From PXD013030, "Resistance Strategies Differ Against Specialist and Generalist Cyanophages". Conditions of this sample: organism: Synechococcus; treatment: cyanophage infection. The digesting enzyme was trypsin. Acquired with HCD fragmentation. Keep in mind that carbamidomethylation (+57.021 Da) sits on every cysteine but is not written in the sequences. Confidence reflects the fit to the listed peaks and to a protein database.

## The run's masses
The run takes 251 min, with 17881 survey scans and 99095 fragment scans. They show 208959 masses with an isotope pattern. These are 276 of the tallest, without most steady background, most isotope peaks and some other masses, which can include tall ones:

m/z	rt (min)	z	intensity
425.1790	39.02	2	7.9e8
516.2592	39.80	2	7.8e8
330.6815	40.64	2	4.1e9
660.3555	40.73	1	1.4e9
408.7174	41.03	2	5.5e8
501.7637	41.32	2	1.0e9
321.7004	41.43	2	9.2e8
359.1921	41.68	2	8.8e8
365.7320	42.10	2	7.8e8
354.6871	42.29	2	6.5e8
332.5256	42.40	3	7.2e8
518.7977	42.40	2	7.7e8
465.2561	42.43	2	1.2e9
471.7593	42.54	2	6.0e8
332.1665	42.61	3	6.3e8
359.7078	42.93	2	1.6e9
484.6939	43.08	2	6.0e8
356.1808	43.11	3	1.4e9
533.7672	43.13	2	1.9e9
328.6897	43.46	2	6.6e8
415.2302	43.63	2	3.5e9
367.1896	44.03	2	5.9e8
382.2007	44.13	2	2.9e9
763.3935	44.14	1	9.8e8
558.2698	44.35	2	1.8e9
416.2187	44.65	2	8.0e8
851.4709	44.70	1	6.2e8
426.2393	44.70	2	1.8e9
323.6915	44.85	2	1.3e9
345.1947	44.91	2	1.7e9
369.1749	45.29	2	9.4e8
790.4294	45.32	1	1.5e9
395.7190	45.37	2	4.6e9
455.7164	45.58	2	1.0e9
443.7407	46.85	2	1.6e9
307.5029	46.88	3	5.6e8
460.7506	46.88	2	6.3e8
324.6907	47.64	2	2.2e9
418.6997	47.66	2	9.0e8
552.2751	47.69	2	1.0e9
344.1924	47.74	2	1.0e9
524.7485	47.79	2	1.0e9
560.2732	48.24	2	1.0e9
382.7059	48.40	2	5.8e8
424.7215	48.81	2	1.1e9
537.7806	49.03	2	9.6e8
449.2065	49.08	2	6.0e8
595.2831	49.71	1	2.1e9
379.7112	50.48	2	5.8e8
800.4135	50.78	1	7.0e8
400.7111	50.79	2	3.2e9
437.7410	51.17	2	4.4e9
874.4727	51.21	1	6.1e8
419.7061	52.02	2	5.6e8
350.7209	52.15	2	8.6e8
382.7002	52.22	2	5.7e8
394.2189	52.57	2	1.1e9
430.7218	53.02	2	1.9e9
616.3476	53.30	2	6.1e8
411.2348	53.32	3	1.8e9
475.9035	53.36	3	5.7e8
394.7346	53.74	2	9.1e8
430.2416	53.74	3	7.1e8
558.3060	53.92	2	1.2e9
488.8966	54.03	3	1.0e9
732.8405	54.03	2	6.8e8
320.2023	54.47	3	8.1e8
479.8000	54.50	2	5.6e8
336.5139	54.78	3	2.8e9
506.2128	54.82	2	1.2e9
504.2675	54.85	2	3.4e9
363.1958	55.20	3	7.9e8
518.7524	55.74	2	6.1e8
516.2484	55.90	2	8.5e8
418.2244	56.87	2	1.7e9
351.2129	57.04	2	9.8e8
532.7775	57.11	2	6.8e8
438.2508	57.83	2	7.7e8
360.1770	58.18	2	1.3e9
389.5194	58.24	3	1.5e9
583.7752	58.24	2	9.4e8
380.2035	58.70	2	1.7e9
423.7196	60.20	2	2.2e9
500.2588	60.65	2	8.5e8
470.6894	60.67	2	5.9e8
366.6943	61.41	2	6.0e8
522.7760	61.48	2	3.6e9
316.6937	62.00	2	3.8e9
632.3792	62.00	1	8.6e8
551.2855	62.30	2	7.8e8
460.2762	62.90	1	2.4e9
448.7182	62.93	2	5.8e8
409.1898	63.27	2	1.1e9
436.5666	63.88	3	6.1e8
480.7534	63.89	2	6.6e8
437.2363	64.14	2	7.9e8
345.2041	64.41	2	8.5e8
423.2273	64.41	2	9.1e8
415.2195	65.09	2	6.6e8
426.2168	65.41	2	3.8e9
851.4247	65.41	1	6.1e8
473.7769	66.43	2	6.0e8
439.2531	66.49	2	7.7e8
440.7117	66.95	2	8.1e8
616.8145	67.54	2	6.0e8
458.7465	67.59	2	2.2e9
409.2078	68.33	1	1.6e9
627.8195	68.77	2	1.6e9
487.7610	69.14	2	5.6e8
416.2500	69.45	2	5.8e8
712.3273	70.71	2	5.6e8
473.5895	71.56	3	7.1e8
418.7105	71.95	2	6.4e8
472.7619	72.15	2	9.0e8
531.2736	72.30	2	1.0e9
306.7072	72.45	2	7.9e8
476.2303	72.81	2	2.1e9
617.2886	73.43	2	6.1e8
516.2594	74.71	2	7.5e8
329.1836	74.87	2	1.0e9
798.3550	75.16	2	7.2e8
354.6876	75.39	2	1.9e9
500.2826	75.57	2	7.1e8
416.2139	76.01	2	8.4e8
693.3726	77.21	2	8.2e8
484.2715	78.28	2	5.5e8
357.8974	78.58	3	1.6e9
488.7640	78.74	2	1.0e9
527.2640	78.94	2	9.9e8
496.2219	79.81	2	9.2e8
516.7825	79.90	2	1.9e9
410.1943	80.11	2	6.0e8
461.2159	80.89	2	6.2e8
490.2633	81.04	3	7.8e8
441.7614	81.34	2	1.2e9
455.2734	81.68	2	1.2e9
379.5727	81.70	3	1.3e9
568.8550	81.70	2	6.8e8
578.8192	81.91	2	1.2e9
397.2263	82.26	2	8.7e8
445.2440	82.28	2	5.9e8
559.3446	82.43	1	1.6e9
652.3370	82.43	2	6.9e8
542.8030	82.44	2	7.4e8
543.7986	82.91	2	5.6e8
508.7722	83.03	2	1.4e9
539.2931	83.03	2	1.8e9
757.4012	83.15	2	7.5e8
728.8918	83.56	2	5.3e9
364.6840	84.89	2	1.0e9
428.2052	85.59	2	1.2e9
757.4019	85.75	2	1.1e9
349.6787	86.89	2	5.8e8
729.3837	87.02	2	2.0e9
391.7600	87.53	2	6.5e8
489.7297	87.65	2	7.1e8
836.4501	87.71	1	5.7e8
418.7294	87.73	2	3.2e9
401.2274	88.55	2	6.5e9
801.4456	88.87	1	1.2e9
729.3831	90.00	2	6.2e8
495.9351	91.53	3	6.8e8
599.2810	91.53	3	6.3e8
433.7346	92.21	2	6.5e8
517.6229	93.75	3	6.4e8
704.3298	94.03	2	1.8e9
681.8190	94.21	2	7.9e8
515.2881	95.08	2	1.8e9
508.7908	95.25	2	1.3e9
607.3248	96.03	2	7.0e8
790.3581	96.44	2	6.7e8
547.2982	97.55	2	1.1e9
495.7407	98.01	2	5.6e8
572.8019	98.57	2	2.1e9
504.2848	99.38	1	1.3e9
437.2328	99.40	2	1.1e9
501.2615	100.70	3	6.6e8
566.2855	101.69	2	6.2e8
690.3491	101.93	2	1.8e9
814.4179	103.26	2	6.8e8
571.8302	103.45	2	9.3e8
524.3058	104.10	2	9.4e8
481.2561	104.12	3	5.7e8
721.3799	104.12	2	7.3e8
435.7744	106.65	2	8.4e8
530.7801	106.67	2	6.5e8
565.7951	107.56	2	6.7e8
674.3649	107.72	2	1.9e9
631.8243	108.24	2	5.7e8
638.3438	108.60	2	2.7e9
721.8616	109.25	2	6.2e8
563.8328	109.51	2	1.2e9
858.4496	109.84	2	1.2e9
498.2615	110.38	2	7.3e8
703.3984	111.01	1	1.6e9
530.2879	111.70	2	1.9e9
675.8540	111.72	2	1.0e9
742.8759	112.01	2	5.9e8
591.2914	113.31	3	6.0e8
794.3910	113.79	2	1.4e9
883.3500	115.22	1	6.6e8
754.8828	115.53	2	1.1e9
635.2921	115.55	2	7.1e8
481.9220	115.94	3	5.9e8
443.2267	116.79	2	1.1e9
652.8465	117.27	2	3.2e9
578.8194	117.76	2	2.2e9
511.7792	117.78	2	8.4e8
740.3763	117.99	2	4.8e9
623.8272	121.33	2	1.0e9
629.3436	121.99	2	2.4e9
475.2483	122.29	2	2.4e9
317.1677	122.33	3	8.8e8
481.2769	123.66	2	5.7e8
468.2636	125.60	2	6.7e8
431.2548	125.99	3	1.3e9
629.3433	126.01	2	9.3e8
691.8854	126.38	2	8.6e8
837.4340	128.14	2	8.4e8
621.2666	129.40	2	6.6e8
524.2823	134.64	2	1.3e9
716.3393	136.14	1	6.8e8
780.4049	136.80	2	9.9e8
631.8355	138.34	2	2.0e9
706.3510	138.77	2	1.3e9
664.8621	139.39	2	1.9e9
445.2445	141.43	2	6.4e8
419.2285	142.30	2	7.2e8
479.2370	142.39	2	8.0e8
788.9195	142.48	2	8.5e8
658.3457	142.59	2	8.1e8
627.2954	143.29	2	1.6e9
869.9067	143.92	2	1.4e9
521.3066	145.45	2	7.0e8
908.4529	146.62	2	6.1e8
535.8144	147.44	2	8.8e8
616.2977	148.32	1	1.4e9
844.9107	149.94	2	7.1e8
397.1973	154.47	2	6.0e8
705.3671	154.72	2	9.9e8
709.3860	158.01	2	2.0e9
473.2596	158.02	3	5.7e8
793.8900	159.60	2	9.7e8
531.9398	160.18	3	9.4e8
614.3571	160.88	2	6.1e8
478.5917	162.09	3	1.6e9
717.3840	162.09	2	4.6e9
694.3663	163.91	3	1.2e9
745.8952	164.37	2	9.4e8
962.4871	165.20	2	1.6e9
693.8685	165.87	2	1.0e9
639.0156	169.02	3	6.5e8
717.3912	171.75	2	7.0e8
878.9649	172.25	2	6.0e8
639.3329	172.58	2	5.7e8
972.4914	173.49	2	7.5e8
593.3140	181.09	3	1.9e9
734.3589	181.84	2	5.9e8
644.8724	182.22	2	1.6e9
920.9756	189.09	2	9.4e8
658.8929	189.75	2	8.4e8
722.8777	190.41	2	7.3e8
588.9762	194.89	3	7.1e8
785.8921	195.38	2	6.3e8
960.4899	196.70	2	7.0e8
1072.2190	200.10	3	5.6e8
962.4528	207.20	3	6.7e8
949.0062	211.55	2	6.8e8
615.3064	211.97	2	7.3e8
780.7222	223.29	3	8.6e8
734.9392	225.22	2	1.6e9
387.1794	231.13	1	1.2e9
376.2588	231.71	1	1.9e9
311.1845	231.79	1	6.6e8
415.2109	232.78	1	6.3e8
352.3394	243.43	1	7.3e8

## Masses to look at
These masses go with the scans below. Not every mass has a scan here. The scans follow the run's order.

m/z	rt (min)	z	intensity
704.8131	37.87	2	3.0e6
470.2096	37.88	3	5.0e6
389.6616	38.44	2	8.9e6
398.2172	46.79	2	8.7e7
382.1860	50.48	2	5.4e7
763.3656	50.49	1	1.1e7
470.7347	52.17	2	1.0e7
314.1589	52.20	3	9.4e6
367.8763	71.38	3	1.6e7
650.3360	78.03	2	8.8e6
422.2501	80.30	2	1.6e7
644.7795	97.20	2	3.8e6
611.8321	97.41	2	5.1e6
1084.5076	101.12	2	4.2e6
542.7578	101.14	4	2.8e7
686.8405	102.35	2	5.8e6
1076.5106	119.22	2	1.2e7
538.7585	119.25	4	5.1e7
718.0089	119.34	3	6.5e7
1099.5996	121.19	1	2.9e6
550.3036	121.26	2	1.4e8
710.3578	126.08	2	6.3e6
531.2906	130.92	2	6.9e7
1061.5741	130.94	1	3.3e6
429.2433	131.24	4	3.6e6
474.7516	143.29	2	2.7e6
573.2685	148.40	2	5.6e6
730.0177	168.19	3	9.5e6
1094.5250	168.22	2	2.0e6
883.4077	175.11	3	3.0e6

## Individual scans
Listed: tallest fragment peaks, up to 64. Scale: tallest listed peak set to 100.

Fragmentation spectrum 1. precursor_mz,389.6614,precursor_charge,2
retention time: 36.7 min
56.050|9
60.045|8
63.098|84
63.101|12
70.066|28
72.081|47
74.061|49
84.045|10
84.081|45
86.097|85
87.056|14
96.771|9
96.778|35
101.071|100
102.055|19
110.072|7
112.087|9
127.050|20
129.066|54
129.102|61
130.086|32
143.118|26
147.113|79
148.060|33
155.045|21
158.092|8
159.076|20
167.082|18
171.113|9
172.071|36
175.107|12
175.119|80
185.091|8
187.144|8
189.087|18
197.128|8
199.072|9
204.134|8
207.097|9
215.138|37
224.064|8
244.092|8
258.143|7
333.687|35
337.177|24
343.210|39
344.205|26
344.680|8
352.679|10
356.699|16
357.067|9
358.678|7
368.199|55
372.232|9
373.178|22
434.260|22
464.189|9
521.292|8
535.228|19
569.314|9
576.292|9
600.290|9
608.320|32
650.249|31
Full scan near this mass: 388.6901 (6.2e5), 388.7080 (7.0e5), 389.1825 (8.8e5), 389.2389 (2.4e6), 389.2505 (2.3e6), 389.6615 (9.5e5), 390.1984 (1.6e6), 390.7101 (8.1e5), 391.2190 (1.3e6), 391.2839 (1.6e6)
Top hit: GADACER (90%)
Annotated peaks: a2 at 101.071 | y1 at 175.119 | b2 at 129.066 | y5 at 650.249 | y4 at 535.228 | immonium E at 102.055 | immonium E-H2O at 84.045 | y3 at 464.189 | immonium R-NH3 at 112.087 | b3 at 244.092 | y1-NH3 at 158.092

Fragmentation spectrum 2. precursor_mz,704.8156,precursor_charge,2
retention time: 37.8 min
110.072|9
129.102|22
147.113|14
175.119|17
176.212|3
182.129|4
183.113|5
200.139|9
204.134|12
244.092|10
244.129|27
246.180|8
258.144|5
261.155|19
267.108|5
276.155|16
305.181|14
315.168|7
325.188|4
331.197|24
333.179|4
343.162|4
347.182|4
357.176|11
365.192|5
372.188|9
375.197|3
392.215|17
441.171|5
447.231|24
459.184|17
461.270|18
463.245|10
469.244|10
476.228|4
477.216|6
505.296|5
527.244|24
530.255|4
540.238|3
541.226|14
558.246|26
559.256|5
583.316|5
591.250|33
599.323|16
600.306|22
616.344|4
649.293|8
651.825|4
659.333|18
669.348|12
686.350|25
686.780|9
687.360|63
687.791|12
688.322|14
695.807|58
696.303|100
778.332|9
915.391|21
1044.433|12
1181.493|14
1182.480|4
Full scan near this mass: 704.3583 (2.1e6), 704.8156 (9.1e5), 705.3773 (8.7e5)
Top hit: QVHEHESDNGTR (99%)
Annotated peaks: precursor-NH3++ at 696.303 | precursor-H2O++ at 695.807 | y10++ at 591.250 | y4 at 447.231 | y8 at 915.391 | y1 at 175.119 | y10 at 1181.493 | y9 at 1044.433 | a2 at 200.139 | y7 at 778.332 | immonium H at 110.072 | y6 at 649.293 | b3 at 365.192 | b3-H2O at 347.182 | b4-H2O at 476.228

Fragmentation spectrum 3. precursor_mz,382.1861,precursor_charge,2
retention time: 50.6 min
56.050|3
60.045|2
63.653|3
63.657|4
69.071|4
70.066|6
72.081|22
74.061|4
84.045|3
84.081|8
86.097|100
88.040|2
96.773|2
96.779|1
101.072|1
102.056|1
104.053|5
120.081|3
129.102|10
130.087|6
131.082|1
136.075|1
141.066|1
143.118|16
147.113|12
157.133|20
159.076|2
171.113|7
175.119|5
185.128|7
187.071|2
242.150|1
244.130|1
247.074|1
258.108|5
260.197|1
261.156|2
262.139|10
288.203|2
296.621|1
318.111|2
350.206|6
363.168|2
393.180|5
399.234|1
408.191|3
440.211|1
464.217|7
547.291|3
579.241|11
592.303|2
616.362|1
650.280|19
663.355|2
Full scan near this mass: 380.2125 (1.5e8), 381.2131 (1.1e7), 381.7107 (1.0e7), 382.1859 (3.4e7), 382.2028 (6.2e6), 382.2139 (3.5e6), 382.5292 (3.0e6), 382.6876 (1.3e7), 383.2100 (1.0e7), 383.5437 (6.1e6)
Top hit: IADAMDK (99%)
Annotated peaks: immonium L/I at 86.097 | a2 at 157.133 | y6 at 650.280 | y1 at 147.113 | y5 at 579.241 | y2 at 262.139 | y1-H2O at 129.102 | immonium K-NH3 at 84.081 | b2 at 185.128 | y4 at 464.217 | y1-NH3 at 130.087 | internal ADA at 258.108 | immonium M at 104.053 | y3 at 393.180 | internal AD at 187.071 | internal AD-CO at 159.076 | internal DAM at 318.111 | immonium D at 88.040 | y2-H2O at 244.130 | internal MD at 247.074

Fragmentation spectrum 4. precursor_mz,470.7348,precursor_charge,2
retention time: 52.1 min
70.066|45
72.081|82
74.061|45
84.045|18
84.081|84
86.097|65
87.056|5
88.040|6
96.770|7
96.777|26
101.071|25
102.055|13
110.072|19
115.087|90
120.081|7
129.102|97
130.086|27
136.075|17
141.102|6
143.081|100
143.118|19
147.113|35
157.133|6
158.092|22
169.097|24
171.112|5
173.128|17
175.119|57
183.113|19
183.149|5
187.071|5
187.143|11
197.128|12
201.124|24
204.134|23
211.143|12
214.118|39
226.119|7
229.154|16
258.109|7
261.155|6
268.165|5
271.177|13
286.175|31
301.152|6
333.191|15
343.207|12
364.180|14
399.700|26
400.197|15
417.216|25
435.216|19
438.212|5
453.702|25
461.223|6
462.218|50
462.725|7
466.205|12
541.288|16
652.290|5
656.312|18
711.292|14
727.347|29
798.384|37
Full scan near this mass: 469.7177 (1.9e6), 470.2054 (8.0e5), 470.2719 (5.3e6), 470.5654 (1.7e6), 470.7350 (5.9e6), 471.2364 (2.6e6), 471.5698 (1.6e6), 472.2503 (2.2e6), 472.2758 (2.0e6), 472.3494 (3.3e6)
Top hit: AAAADAHWK (99%)
Annotated peaks: b2 at 143.081 | y1-H2O at 129.102 | a2 at 115.087 | immonium K-NH3 at 84.081 | precursor-NH3++ at 462.218 | b3 at 214.118 | y7 at 798.384 | y1 at 147.113 | y6 at 727.347 | y1-NH3 at 130.086 | y7++ at 399.700 | immonium H at 110.072 | y8++ at 435.216 | y5 at 656.312 | y4 at 541.288 | y2 at 333.191 | y6++ at 364.180 | internal AAD at 258.109 | immonium D at 88.040

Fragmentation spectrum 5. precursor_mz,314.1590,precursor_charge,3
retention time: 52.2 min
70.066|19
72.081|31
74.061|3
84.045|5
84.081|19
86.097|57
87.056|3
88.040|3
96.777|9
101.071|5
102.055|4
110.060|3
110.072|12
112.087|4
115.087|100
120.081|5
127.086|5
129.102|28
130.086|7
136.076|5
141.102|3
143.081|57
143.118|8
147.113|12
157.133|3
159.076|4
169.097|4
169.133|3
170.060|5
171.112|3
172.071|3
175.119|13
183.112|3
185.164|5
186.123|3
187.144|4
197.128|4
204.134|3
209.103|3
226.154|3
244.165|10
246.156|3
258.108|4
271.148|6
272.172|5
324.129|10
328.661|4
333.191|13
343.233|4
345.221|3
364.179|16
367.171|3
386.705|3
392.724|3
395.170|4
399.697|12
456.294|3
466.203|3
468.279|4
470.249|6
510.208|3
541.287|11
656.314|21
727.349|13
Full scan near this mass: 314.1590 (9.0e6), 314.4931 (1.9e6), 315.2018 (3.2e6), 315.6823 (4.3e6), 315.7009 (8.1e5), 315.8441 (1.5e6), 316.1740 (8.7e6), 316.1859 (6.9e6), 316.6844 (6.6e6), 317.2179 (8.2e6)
Same neutral mass as scan 4, in a different charge state and at about the same time. The peaks in common include scan 4's b2, y1, y2, y4, y5, y6, y6++ and y7++.
Top hit: AAAADAHWK (99%)
Annotated peaks: a2 at 115.087 | b2 at 143.081 | y1-H2O at 129.102 | y5 at 656.314 | immonium K-NH3 at 84.081 | y6++ at 364.179 | y6 at 727.349 | y2 at 333.191 | immonium H at 110.072 | y1 at 147.113 | y7++ at 399.697 | y4 at 541.287 | internal DAH at 324.129 | y1-NH3 at 130.086 | y3 at 470.249 | y4++ at 271.148 | internal ADAH at 395.170 | y5++ at 328.661 | internal AAD at 258.108 | y1++ at 74.061 | internal DAHW at 510.208 | internal AH at 209.103 | immonium D at 88.040 | a3 at 186.123

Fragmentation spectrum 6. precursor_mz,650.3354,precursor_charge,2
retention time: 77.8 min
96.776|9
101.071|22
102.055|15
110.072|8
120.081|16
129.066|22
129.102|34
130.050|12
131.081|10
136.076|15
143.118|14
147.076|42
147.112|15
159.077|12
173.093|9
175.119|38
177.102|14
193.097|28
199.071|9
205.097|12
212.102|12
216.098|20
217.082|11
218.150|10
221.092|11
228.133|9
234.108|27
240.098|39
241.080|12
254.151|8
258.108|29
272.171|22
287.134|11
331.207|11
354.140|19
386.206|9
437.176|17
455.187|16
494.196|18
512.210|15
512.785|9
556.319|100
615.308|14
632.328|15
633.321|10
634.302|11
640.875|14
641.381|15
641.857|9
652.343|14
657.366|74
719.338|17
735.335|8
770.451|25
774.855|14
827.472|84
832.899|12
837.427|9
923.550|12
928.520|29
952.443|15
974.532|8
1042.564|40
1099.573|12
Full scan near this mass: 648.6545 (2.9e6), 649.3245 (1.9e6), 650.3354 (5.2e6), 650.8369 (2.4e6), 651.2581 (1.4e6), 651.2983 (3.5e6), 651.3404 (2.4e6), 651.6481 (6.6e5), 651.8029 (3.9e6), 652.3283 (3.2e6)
Top hit: EQNTGLTPQGVR (99%)
Annotated peaks: y5 at 556.319 | y8 at 827.472 | y6 at 657.366 | y10 at 1042.564 | b2-H2O at 240.098 | y1 at 175.119 | b2 at 258.108 | y9 at 928.520 | y7 at 770.451 | immonium Q at 101.071 | internal NT at 216.098 | b3-H2O at 354.140 | b4-H2O at 455.187 | a1 at 102.055 | b9-NH3 at 952.443 | b5-H2O at 512.210 | internal TG at 159.077 | b2-NH3 at 241.080 | y3 at 331.207 | internal TG-CO at 131.081 | internal NTGL at 386.206 | y10-H2O++ at 512.785

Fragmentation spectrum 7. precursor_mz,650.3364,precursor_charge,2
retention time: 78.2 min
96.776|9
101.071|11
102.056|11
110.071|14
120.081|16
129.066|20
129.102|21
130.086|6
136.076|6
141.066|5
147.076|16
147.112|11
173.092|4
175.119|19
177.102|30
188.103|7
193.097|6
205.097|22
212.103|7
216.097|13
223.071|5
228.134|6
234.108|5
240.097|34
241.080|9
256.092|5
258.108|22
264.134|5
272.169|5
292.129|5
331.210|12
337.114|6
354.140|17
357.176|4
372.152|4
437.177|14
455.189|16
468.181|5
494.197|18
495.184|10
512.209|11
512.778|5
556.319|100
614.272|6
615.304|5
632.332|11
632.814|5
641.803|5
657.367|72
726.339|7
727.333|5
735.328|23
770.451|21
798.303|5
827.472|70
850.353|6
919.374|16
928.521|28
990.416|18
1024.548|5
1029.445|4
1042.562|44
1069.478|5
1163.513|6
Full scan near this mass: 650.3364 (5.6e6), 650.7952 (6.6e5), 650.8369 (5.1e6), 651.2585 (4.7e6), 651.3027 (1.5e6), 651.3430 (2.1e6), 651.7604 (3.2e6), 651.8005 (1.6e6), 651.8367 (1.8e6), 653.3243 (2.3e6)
Same precursor as scan 6 and at about the same time. Recurring here: scan 6's y1, y3, y5, y6, y7, y8, y9 and y10.
Top hit: EQNTGLTPQGVR (99%)
Annotated peaks: y5 at 556.319 | y6 at 657.367 | y8 at 827.472 | y10 at 1042.562 | b2-H2O at 240.097 | y9 at 928.521 | b2 at 258.108 | y7 at 770.451 | y1 at 175.119 | b3-H2O at 354.140 | b4-H2O at 455.189 | internal NT at 216.097 | y3 at 331.210 | b5-H2O at 512.209 | a1 at 102.056 | immonium Q at 101.071 | b2-NH3 at 241.080 | internal NT-CO at 188.103 | b7-H2O at 726.339 | y10-H2O++ at 512.778 | y10-H2O at 1024.548 | b3 at 372.152

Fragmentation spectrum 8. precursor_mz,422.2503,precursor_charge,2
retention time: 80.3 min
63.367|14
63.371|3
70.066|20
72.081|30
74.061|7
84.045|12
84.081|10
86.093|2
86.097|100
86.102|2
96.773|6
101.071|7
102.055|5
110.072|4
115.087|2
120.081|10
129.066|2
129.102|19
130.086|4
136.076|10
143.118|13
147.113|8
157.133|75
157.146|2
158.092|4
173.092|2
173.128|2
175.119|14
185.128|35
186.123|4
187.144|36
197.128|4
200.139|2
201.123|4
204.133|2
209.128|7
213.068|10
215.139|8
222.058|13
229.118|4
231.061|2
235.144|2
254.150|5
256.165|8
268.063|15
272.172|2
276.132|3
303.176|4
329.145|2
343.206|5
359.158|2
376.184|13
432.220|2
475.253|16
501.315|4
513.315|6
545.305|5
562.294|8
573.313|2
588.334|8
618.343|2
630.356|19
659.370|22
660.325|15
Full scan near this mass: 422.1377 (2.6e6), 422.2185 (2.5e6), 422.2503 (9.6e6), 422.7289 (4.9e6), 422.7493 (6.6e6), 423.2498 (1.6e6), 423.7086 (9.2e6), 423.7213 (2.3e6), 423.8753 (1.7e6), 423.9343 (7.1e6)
Top hit: ALAIVNDK (98%)
Annotated peaks: immonium L/I at 86.097 | a2 at 157.133 | b2 at 185.128 | immonium V at 72.081 | y6 at 659.370 | y1-H2O at 129.102 | y4 at 475.253 | y3 at 376.184 | immonium K-NH3 at 84.081 | y5 at 588.334 | b3 at 256.165 | y1 at 147.113 | y1-NH3 at 130.086 | y3-NH3 at 359.158 | internal VND at 329.145

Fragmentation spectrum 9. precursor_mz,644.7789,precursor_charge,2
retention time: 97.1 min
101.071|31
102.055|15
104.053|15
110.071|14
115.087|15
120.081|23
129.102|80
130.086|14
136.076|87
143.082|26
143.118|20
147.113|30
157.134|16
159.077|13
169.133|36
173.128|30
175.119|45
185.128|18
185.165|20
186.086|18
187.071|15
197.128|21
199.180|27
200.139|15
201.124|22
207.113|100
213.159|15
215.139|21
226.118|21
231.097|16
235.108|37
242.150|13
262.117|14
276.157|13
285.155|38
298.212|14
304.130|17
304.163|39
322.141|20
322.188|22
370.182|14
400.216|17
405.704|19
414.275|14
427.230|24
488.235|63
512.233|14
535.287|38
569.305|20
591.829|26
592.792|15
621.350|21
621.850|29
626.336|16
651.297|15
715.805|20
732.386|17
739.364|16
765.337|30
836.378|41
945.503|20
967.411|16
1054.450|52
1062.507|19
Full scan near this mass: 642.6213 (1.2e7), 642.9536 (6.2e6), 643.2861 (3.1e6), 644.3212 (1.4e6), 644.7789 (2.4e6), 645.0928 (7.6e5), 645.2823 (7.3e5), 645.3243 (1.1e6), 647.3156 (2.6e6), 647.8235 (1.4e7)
Top hit: AYSMANYPDEK (99%)
Annotated peaks: a2 at 207.113 | immonium Y at 136.076 | y1-H2O at 129.102 | y4 at 488.235 | y9 at 1054.450 | y7 at 836.378 | b2 at 235.108 | y1 at 147.113 | y6 at 765.337 | b3 at 322.141 | b3-H2O at 304.130 | y8 at 967.411 | y5 at 651.297 | immonium E at 102.055 | immonium M at 104.053 | y1-NH3 at 130.086 | y2 at 276.157

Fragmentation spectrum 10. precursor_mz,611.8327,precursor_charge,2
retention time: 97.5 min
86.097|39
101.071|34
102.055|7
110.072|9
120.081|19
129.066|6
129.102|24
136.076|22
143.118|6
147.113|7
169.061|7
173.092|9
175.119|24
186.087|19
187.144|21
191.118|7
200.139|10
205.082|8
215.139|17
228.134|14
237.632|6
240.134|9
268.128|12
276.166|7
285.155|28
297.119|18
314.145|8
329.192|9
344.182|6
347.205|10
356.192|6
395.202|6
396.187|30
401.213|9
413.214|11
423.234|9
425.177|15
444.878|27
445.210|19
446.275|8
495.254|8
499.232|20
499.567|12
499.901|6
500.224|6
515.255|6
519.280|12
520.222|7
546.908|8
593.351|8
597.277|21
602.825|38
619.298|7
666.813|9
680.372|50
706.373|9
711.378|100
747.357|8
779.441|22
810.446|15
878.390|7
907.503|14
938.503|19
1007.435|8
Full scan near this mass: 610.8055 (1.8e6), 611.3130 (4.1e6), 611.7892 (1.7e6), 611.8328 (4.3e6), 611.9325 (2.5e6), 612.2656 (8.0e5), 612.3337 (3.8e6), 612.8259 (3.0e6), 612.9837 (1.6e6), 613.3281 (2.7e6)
Top hit: QGVQVPVNPER (99%)
Annotated peaks: y6 at 711.378 | precursor-H2O++ at 602.825 | a1 at 101.071 | b4-NH3 at 396.187 | b3 at 285.155 | y1 at 175.119 | b2 at 186.087 | y8 at 938.503 | y7 at 810.446 | b3-NH3 at 268.128 | b4 at 413.214 | y3 at 401.213 | b5-NH3 at 495.254 | immonium E at 102.055 | b2-NH3 at 169.061 | y6++ at 356.192 | b4-H2O at 395.202 | y4 at 515.255

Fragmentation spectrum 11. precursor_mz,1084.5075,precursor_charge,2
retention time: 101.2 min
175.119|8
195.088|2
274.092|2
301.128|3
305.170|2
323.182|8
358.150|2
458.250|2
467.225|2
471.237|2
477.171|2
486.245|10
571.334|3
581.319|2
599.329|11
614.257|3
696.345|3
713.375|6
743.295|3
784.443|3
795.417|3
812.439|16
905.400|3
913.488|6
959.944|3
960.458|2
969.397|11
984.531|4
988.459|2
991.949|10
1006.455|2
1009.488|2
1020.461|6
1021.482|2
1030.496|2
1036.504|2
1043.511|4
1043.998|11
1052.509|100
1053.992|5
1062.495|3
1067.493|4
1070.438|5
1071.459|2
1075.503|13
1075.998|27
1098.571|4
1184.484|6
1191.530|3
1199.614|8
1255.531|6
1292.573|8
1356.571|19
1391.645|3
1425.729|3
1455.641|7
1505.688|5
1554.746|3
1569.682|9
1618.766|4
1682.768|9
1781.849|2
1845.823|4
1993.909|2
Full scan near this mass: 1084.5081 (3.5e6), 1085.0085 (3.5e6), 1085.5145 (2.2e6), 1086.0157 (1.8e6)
Top hit: KGHYLNVTANTPEEM[Oxidation]YER (99%)
Annotated peaks: precursor-CH4SO++ at 1052.509 | precursor-NH3++ at 1075.998 | y11 at 1356.571 | b7 at 812.439 | precursor-H2O++ at 1075.503 | b5 at 599.329 | y7 at 969.397 | y16++ at 991.949 | b4 at 486.245 | y13 at 1569.682 | y14 at 1682.768 | y11-CH4SO at 1292.573 | b3 at 323.182 | y1 at 175.119 | b11 at 1199.614 | y12 at 1455.641 | b8 at 913.488 | y10 at 1255.531 | b6 at 713.375 | y9 at 1184.484 | y17++ at 1020.461 | y13-CH4SO at 1505.688 | y8 at 1070.438 | b9 at 984.531 | y15 at 1845.823 | b10 at 1098.571 | y14-CH4SO at 1618.766 | y7-CH4SO at 905.400 | y4 at 614.257 | b7-NH3 at 795.417 | y10-CH4SO at 1191.530 | y5 at 743.295 | b6-NH3 at 696.345 | y16-CH4SO++ at 959.944 | b13 at 1425.729 | y12-CH4SO at 1391.645 | a7 at 784.443 | internal HY at 301.128 | a5 at 571.334 | b14 at 1554.746 | b17-H2O++ at 988.459 | internal GHY at 358.150 | b3-H2O at 305.170 | y3 at 467.225 | b17 at 1993.909 | b5-H2O at 581.319 | internal GHYL at 471.237 | a4 at 458.250 | internal GH at 195.088

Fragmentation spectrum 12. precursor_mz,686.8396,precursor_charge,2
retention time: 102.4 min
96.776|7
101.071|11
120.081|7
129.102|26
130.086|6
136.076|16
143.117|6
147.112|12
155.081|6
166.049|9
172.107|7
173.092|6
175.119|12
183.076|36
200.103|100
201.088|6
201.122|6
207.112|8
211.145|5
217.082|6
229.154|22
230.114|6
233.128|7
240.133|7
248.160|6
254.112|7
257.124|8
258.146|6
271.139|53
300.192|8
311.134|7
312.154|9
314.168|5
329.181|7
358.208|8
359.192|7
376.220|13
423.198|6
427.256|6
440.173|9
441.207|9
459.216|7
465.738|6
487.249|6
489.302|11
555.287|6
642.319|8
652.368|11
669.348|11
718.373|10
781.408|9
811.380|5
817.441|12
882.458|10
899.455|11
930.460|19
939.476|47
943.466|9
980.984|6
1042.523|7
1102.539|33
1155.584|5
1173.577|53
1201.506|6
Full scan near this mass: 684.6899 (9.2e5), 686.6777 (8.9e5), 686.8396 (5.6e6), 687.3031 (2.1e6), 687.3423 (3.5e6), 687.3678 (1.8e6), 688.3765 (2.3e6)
Top hit: AQAYGTEYIQTK (99%)
Annotated peaks: b2 at 200.103 | y10 at 1173.577 | b3 at 271.139 | y8 at 939.476 | b2-NH3 at 183.076 | y9 at 1102.539 | y1-H2O at 129.102 | immonium Y at 136.076 | y3 at 376.220 | y1 at 147.112 | y5 at 652.368 | y4 at 489.302 | immonium Q at 101.071 | y7 at 882.458 | y6 at 781.408 | y3-H2O at 358.208 | y11-H2O++ at 642.319 | b3-NH3 at 254.112 | a2 at 172.107 | y3-NH3 at 359.192 | y2 at 248.160 | y1-NH3 at 130.086 | internal QT at 230.114

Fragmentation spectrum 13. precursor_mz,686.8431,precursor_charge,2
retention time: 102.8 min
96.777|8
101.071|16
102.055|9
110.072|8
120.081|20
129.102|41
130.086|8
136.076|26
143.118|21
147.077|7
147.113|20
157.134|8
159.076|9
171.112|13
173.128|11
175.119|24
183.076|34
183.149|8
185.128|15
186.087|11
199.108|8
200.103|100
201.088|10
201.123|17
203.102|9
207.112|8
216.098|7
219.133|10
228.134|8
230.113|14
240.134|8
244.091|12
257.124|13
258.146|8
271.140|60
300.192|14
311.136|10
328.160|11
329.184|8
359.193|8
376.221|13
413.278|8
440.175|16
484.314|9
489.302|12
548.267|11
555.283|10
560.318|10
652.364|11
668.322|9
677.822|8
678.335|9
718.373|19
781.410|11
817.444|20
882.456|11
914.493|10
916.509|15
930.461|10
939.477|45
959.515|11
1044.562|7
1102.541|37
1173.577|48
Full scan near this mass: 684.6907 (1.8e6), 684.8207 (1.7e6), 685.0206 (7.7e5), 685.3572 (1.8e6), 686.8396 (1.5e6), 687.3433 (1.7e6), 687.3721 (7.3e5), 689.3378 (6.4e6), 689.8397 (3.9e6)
The same precursor as scan 12 and at about the same time. The peaks in common include that scan's y3, y4, y5, y6, y7, y8, y9 and y10.
Top hit: AQAYGTEYIQTK (99%)
Annotated peaks: b2 at 200.103 | b3 at 271.140 | y10 at 1173.577 | y8 at 939.477 | y1-H2O at 129.102 | y9 at 1102.541 | b2-NH3 at 183.076 | immonium Y at 136.076 | y1 at 147.113 | immonium Q at 101.071 | internal QT at 230.113 | y3 at 376.221 | y4 at 489.302 | y6 at 781.410 | y7 at 882.456 | y5 at 652.364 | immonium E at 102.055 | internal GT at 159.076 | y3-NH3 at 359.193 | y1-NH3 at 130.086

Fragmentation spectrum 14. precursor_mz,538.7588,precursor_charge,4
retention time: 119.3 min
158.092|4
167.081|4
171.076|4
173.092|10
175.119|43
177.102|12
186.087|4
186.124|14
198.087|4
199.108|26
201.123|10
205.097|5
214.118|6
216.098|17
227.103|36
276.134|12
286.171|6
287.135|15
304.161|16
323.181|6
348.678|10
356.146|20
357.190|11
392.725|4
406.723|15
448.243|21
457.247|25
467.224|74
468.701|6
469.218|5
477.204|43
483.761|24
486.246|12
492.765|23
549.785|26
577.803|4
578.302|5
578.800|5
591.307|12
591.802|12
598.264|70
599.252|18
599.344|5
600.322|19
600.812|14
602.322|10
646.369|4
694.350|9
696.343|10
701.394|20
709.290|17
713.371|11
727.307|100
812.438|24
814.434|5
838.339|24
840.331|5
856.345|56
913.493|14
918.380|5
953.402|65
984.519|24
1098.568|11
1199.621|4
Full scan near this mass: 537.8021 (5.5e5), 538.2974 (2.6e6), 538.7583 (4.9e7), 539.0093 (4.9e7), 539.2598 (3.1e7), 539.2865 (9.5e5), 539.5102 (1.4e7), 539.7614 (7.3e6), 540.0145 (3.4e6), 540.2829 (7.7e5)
Against scan 11, the neutral mass is about 15.99 Da lighter. Recurring here: scan 11's b6, b7, b8, b9, b10, b11, y1 and y3. Moved by the same mass: scan 11's y4 to 598.264, y5 to 727.307, y7 to 953.402.
Top hit: KGHYLNVTANTPEEMYER (99%)
Annotated peaks: y5 at 727.307 | y3 at 467.224 | y4 at 598.264 | y7 at 953.402 | y6 at 856.345 | y7++ at 477.204 | y1 at 175.119 | internal PE at 227.103 | internal TP at 199.108 | b10++ at 549.785 | b8++ at 457.247 | y6-H2O at 838.339 | b9 at 984.519 | b7 at 812.438 | b9-H2O++ at 483.761 | b9++ at 492.765 | b8-H2O++ at 448.243 | internal PEE at 356.146 | y5-H2O at 709.290 | internal NT at 216.098 | y2 at 304.161 | y2-NH3 at 287.135 | b7++ at 406.723 | b8 at 913.493 | b2 at 186.124 | b11-NH3++ at 591.802 | b4 at 486.246 | b11-H2O++ at 591.307 | b6++ at 357.190 | b10 at 1098.568 | b6 at 713.371 | b6-NH3++ at 348.678 | internal TA at 173.092 | internal VT at 201.123 | b6-NH3 at 696.343 | internal NV at 214.118 | b3 at 323.181 | b4-NH3 at 469.218 | internal AN at 186.087 | y1-NH3 at 158.092 | b11 at 1199.621 | internal NT-H2O at 198.087

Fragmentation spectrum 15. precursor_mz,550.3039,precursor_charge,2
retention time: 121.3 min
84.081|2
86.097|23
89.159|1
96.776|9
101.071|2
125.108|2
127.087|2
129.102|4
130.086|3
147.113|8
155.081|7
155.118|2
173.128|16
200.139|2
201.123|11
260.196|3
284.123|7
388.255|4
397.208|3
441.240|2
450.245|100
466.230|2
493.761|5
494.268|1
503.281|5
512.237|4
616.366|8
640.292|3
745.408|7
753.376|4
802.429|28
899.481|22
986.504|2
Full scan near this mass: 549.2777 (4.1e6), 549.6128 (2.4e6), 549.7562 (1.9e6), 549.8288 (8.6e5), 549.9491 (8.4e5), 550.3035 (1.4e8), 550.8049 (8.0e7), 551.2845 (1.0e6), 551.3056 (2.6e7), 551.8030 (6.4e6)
Top hit: LSPGELDQIK (99%)
Annotated peaks: y8++ at 450.245 | y7 at 802.429 | immonium L/I at 86.097 | y8 at 899.481 | a2 at 173.128 | b2 at 201.123 | y1 at 147.113 | y5 at 616.366 | internal PG at 155.081 | y6 at 745.408 | internal PGE at 284.123 | y9++ at 493.761 | y4 at 503.281 | y1-H2O at 129.102 | internal PGELD at 512.237 | y3 at 388.255 | y1-NH3 at 130.086 | y2 at 260.196 | internal PGEL at 397.208 | internal PGELDQ at 640.292 | internal PG-CO at 127.087 | immonium K-NH3 at 84.081 | y9 at 986.504 | y8-H2O++ at 441.240 | b5-H2O at 466.230 | immonium Q at 101.071

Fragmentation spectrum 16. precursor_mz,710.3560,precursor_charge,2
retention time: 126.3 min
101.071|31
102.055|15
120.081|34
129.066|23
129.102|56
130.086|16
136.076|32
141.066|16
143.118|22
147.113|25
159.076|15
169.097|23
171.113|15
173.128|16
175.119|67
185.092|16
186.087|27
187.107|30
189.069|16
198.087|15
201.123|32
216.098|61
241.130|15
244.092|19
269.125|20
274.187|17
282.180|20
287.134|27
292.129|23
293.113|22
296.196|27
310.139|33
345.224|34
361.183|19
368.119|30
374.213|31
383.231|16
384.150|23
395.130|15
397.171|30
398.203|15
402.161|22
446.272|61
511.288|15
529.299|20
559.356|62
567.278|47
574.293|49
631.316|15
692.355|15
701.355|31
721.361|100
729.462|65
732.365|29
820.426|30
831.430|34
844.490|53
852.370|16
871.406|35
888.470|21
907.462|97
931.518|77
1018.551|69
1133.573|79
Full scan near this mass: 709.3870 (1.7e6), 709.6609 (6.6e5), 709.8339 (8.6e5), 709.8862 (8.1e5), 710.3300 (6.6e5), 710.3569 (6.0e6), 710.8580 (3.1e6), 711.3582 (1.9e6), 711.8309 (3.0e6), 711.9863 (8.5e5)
Top hit: AGGTDSSDGLLTAVR (99%)
Annotated peaks: y11 at 1133.573 | y9 at 931.518 | y10 at 1018.551 | y1 at 175.119 | y7 at 729.462 | y5 at 559.356 | y4 at 446.272 | internal GGT at 216.098 | y8 at 844.490 | y3 at 345.224 | precursor-H2O++ at 701.355 | a2 at 101.071 | b3 at 186.087 | b4 at 287.134 | b2 at 129.066 | b5-H2O at 384.150 | b5 at 402.161 | b4-H2O at 269.125 | y2 at 274.187 | internal GGT-H2O at 198.087
Probably co-isolated: SVVTTVVTAADAAGR (2+), giving b2 at 187.107 | y4 at 374.213 | y7 at 631.316 | y8 at 732.365 | y9 at 831.430

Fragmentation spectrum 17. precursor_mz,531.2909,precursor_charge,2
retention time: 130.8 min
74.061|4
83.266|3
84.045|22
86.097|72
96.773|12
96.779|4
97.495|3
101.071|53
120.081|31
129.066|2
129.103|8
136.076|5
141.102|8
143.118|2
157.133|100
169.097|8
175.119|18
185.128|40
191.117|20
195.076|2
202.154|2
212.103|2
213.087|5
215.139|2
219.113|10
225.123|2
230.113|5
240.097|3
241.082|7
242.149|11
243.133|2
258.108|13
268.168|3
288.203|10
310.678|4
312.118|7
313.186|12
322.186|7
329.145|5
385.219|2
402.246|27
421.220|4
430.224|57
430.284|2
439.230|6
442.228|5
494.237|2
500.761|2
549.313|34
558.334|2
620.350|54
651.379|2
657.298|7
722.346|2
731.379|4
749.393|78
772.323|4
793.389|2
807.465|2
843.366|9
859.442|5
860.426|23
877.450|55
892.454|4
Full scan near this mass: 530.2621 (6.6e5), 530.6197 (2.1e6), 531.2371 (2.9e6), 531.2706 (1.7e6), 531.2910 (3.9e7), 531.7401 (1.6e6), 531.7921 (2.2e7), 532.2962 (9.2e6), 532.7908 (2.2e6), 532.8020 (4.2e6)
Top hit: ALQEAFNLR (99%)
Annotated peaks: a2 at 157.133 | y6 at 749.393 | immonium L/I at 86.097 | y7-H2O++ at 430.224 | y7 at 877.450 | y5 at 620.350 | immonium Q at 101.071 | b2 at 185.128 | y4 at 549.313 | immonium F at 120.081 | y3 at 402.246 | y7-NH3 at 860.426 | immonium E-H2O at 84.045 | internal AF-CO at 191.117 | y1 at 175.119 | internal QE at 258.108 | b3 at 313.186 | internal LQ at 242.149 | internal AF at 219.113 | y2 at 288.203 | y7++ at 439.230 | internal QEA at 329.145 | y7-H2O at 859.442 | internal QE-CO at 230.113 | b4 at 442.228 | y6-H2O at 731.379 | y5++ at 310.678 | internal QE-H2O at 240.097 | y3-NH3 at 385.219

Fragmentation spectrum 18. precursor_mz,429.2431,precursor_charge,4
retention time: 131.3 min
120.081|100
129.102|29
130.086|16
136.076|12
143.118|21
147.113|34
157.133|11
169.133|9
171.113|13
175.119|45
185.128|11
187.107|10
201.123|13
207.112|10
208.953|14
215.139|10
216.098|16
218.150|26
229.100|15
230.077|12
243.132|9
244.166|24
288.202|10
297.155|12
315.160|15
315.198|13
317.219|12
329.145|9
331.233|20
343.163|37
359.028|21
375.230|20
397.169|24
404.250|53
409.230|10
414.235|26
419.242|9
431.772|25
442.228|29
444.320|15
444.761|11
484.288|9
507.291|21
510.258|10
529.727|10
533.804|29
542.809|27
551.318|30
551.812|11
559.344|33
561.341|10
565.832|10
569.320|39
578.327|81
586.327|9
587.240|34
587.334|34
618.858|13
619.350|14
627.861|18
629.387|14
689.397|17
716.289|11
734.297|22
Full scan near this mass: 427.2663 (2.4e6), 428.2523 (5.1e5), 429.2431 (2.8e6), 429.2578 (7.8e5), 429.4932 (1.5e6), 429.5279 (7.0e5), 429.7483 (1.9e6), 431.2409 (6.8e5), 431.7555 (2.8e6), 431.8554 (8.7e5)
Top hit: unassigned

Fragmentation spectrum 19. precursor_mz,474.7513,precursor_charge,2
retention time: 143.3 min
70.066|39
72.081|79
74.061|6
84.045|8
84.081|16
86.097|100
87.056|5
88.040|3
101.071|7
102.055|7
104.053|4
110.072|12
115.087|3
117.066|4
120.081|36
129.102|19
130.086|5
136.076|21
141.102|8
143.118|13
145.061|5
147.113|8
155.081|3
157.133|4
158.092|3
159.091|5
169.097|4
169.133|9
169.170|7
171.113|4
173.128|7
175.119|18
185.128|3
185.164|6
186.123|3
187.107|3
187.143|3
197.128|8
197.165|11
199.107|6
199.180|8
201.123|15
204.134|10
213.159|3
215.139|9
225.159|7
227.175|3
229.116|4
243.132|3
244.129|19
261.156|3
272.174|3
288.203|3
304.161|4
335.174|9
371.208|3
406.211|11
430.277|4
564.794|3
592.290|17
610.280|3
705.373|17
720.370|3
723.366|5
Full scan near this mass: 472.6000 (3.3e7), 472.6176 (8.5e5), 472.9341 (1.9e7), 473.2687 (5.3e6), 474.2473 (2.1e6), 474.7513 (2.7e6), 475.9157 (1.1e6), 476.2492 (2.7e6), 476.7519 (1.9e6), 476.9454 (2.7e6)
Top hit: SGVLWAMGK (99%)
Annotated peaks: immonium L/I at 86.097 | immonium V at 72.081 | b3 at 244.129 | y1-H2O at 129.102 | y5 at 592.290 | y6 at 705.373 | immonium K-NH3 at 84.081 | y4 at 406.211 | y2 at 204.134 | y3 at 335.174 | y1 at 147.113 | internal VL-CO at 185.164 | immonium W at 159.091 | b2 at 145.061 | y1-NH3 at 130.086 | immonium M at 104.053 | a2 at 117.066 | internal VL at 213.159 | internal LWA at 371.208 | y2-H2O at 186.123 | y2-NH3 at 187.107

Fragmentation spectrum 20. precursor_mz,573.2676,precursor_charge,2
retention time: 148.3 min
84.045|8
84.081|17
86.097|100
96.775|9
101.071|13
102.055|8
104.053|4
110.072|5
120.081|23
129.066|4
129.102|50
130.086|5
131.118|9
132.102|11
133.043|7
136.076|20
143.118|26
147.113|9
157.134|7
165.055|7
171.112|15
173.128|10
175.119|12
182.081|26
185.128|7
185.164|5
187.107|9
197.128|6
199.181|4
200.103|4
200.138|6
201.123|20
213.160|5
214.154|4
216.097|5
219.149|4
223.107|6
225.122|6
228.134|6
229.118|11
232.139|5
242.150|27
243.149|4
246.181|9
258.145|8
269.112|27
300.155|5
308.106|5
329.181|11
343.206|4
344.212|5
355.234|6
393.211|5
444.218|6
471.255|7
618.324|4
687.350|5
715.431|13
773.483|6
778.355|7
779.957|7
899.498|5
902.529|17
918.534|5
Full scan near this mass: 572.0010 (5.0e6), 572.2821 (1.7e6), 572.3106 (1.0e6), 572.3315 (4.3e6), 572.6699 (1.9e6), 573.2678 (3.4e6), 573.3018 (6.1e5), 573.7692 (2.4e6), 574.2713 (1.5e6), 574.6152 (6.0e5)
Top hit: NKDIFCVSY (90%)
Annotated peaks: immonium L/I at 86.097 | y2 at 269.112 | y1 at 182.081 | immonium F at 120.081 | immonium Y at 136.076 | immonium K-NH3 at 84.081 | b6 at 778.355 | b4 at 471.255 | immonium C(cam) at 133.043 | b5 at 618.324

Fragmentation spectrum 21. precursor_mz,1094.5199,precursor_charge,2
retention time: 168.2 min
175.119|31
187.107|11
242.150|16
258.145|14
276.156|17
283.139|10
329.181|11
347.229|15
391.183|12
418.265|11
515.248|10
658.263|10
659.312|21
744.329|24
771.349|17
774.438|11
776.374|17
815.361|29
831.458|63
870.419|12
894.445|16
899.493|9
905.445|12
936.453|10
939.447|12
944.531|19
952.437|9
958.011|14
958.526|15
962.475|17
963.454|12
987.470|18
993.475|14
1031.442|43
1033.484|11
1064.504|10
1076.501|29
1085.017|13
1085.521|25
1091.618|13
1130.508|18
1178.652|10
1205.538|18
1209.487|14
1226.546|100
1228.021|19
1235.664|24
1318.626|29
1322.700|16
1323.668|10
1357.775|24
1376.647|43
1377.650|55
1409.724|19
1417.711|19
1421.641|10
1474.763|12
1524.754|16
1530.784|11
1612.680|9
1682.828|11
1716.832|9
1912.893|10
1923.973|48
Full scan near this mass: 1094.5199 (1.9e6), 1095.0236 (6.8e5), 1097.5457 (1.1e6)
Top hit: VDADAGELVLEHYGNTIDEK (99%)
Annotated peaks: y11 at 1318.626 | y9 at 1076.501 | precursor-H2O++ at 1085.521 | y12 at 1417.711 | y18++ at 987.470 | y10 at 1205.538 | b8 at 771.349 | y7 at 776.374 | y2 at 276.156 | y16++ at 894.445 | a3 at 258.145 | y8 at 939.447 | y3 at 391.183 | b9 at 870.419 | internal NTI at 329.181 | a2 at 187.107 | y13 at 1530.784 | b18 at 1912.893 | b7 at 658.263 | y15 at 1716.832

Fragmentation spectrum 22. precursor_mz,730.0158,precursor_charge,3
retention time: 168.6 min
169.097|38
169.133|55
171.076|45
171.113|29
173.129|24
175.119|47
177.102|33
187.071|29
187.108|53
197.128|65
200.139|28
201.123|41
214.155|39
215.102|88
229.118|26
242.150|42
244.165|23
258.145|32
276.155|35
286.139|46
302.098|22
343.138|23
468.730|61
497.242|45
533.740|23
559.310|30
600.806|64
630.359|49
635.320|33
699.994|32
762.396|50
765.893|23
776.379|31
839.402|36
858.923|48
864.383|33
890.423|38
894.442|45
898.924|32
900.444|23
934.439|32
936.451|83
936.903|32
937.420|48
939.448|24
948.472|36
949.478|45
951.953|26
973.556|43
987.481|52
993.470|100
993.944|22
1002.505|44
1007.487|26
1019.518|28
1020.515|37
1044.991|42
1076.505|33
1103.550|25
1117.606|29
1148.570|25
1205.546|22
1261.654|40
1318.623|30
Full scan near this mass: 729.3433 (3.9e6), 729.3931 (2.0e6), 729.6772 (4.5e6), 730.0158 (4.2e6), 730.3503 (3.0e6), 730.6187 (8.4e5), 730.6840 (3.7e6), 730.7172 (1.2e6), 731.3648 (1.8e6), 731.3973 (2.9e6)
Same neutral mass as scan 21, in a different charge state and at about the same time. The peaks in common include scan 21's y2, y7, y8, y9, y10, y11, y16++ and y18++.
Top hit: VDADAGELVLEHYGNTIDEK (99%)
Annotated peaks: b2 at 215.102 | a2 at 187.108 | y18++ at 987.481 | y15++ at 858.923 | b3 at 286.139 | y16++ at 894.442 | y19++ at 1044.991 | b17-H2O++ at 890.423 | y2 at 276.155 | y9 at 1076.505 | a3 at 258.145 | y7 at 776.379 | y11 at 1318.623 | y17++ at 951.953 | y8 at 939.448 | y13++ at 765.893 | y10 at 1205.546 | internal DAD at 302.098

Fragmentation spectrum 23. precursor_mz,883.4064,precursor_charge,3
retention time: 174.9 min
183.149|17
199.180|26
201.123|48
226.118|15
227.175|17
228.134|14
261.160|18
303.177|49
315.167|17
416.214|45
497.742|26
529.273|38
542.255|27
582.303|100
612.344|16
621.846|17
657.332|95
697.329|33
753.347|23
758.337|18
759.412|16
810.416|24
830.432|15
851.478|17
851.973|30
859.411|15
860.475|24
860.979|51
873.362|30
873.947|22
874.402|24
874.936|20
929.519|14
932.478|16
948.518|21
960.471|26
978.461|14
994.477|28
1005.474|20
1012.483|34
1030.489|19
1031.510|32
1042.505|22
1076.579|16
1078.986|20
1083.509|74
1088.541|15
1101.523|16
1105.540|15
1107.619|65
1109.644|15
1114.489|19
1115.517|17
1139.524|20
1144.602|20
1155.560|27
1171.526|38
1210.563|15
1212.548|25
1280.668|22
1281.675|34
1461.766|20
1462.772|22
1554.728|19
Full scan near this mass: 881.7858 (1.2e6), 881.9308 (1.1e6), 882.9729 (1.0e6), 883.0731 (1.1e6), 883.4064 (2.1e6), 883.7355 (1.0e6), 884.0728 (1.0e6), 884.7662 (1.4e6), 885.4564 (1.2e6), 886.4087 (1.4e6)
Top hit: LFVCDEQLTETVEPIDGGDPQER with an M+1 precursor (65%) / LFVCDEQ[Deamidated]LTETVEPIDGGDPQER (25%)
Deamidation and a 13C precursor both add about 1 Da.
Annotated peaks under the best match: y10 at 1083.509 | y4 at 529.273 | y8 at 873.362 | y10++ at 542.255 | y11 at 1212.548 | b8 at 1005.474 | y7 at 758.337 | b2 at 261.160

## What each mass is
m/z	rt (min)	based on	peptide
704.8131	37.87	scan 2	QVHEHESDNGTR
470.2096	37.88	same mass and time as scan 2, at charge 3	QVHEHESDNGTR
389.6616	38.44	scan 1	GADACER
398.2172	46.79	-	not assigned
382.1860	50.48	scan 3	IADAMDK
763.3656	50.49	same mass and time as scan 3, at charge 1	IADAMDK
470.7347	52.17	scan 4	AAAADAHWK
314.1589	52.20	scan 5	AAAADAHWK
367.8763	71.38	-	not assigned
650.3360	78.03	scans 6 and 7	EQNTGLTPQGVR
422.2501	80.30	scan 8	ALAIVNDK
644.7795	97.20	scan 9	AYSMANYPDEK
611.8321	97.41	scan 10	QGVQVPVNPER
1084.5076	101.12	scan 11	KGHYLNVTANTPEEM[Oxidation]YER
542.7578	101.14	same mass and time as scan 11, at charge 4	KGHYLNVTANTPEEM[Oxidation]YER
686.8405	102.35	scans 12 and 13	AQAYGTEYIQTK
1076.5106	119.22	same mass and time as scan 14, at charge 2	KGHYLNVTANTPEEMYER
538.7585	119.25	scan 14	KGHYLNVTANTPEEMYER
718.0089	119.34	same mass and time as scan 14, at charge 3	KGHYLNVTANTPEEMYER
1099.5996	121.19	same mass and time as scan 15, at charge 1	LSPGELDQIK
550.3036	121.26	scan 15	LSPGELDQIK
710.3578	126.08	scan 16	AGGTDSSDGLLTAVR
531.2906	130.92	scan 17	ALQEAFNLR
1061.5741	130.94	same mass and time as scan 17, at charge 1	ALQEAFNLR
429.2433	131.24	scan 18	not assigned
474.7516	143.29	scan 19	SGVLWAMGK
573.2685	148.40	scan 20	NKDIFCVSY
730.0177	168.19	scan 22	VDADAGELVLEHYGNTIDEK
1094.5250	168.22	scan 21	VDADAGELVLEHYGNTIDEK
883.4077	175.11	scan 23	LFVCDEQLTETVEPIDGGDPQER with an M+1 precursor (uncertain)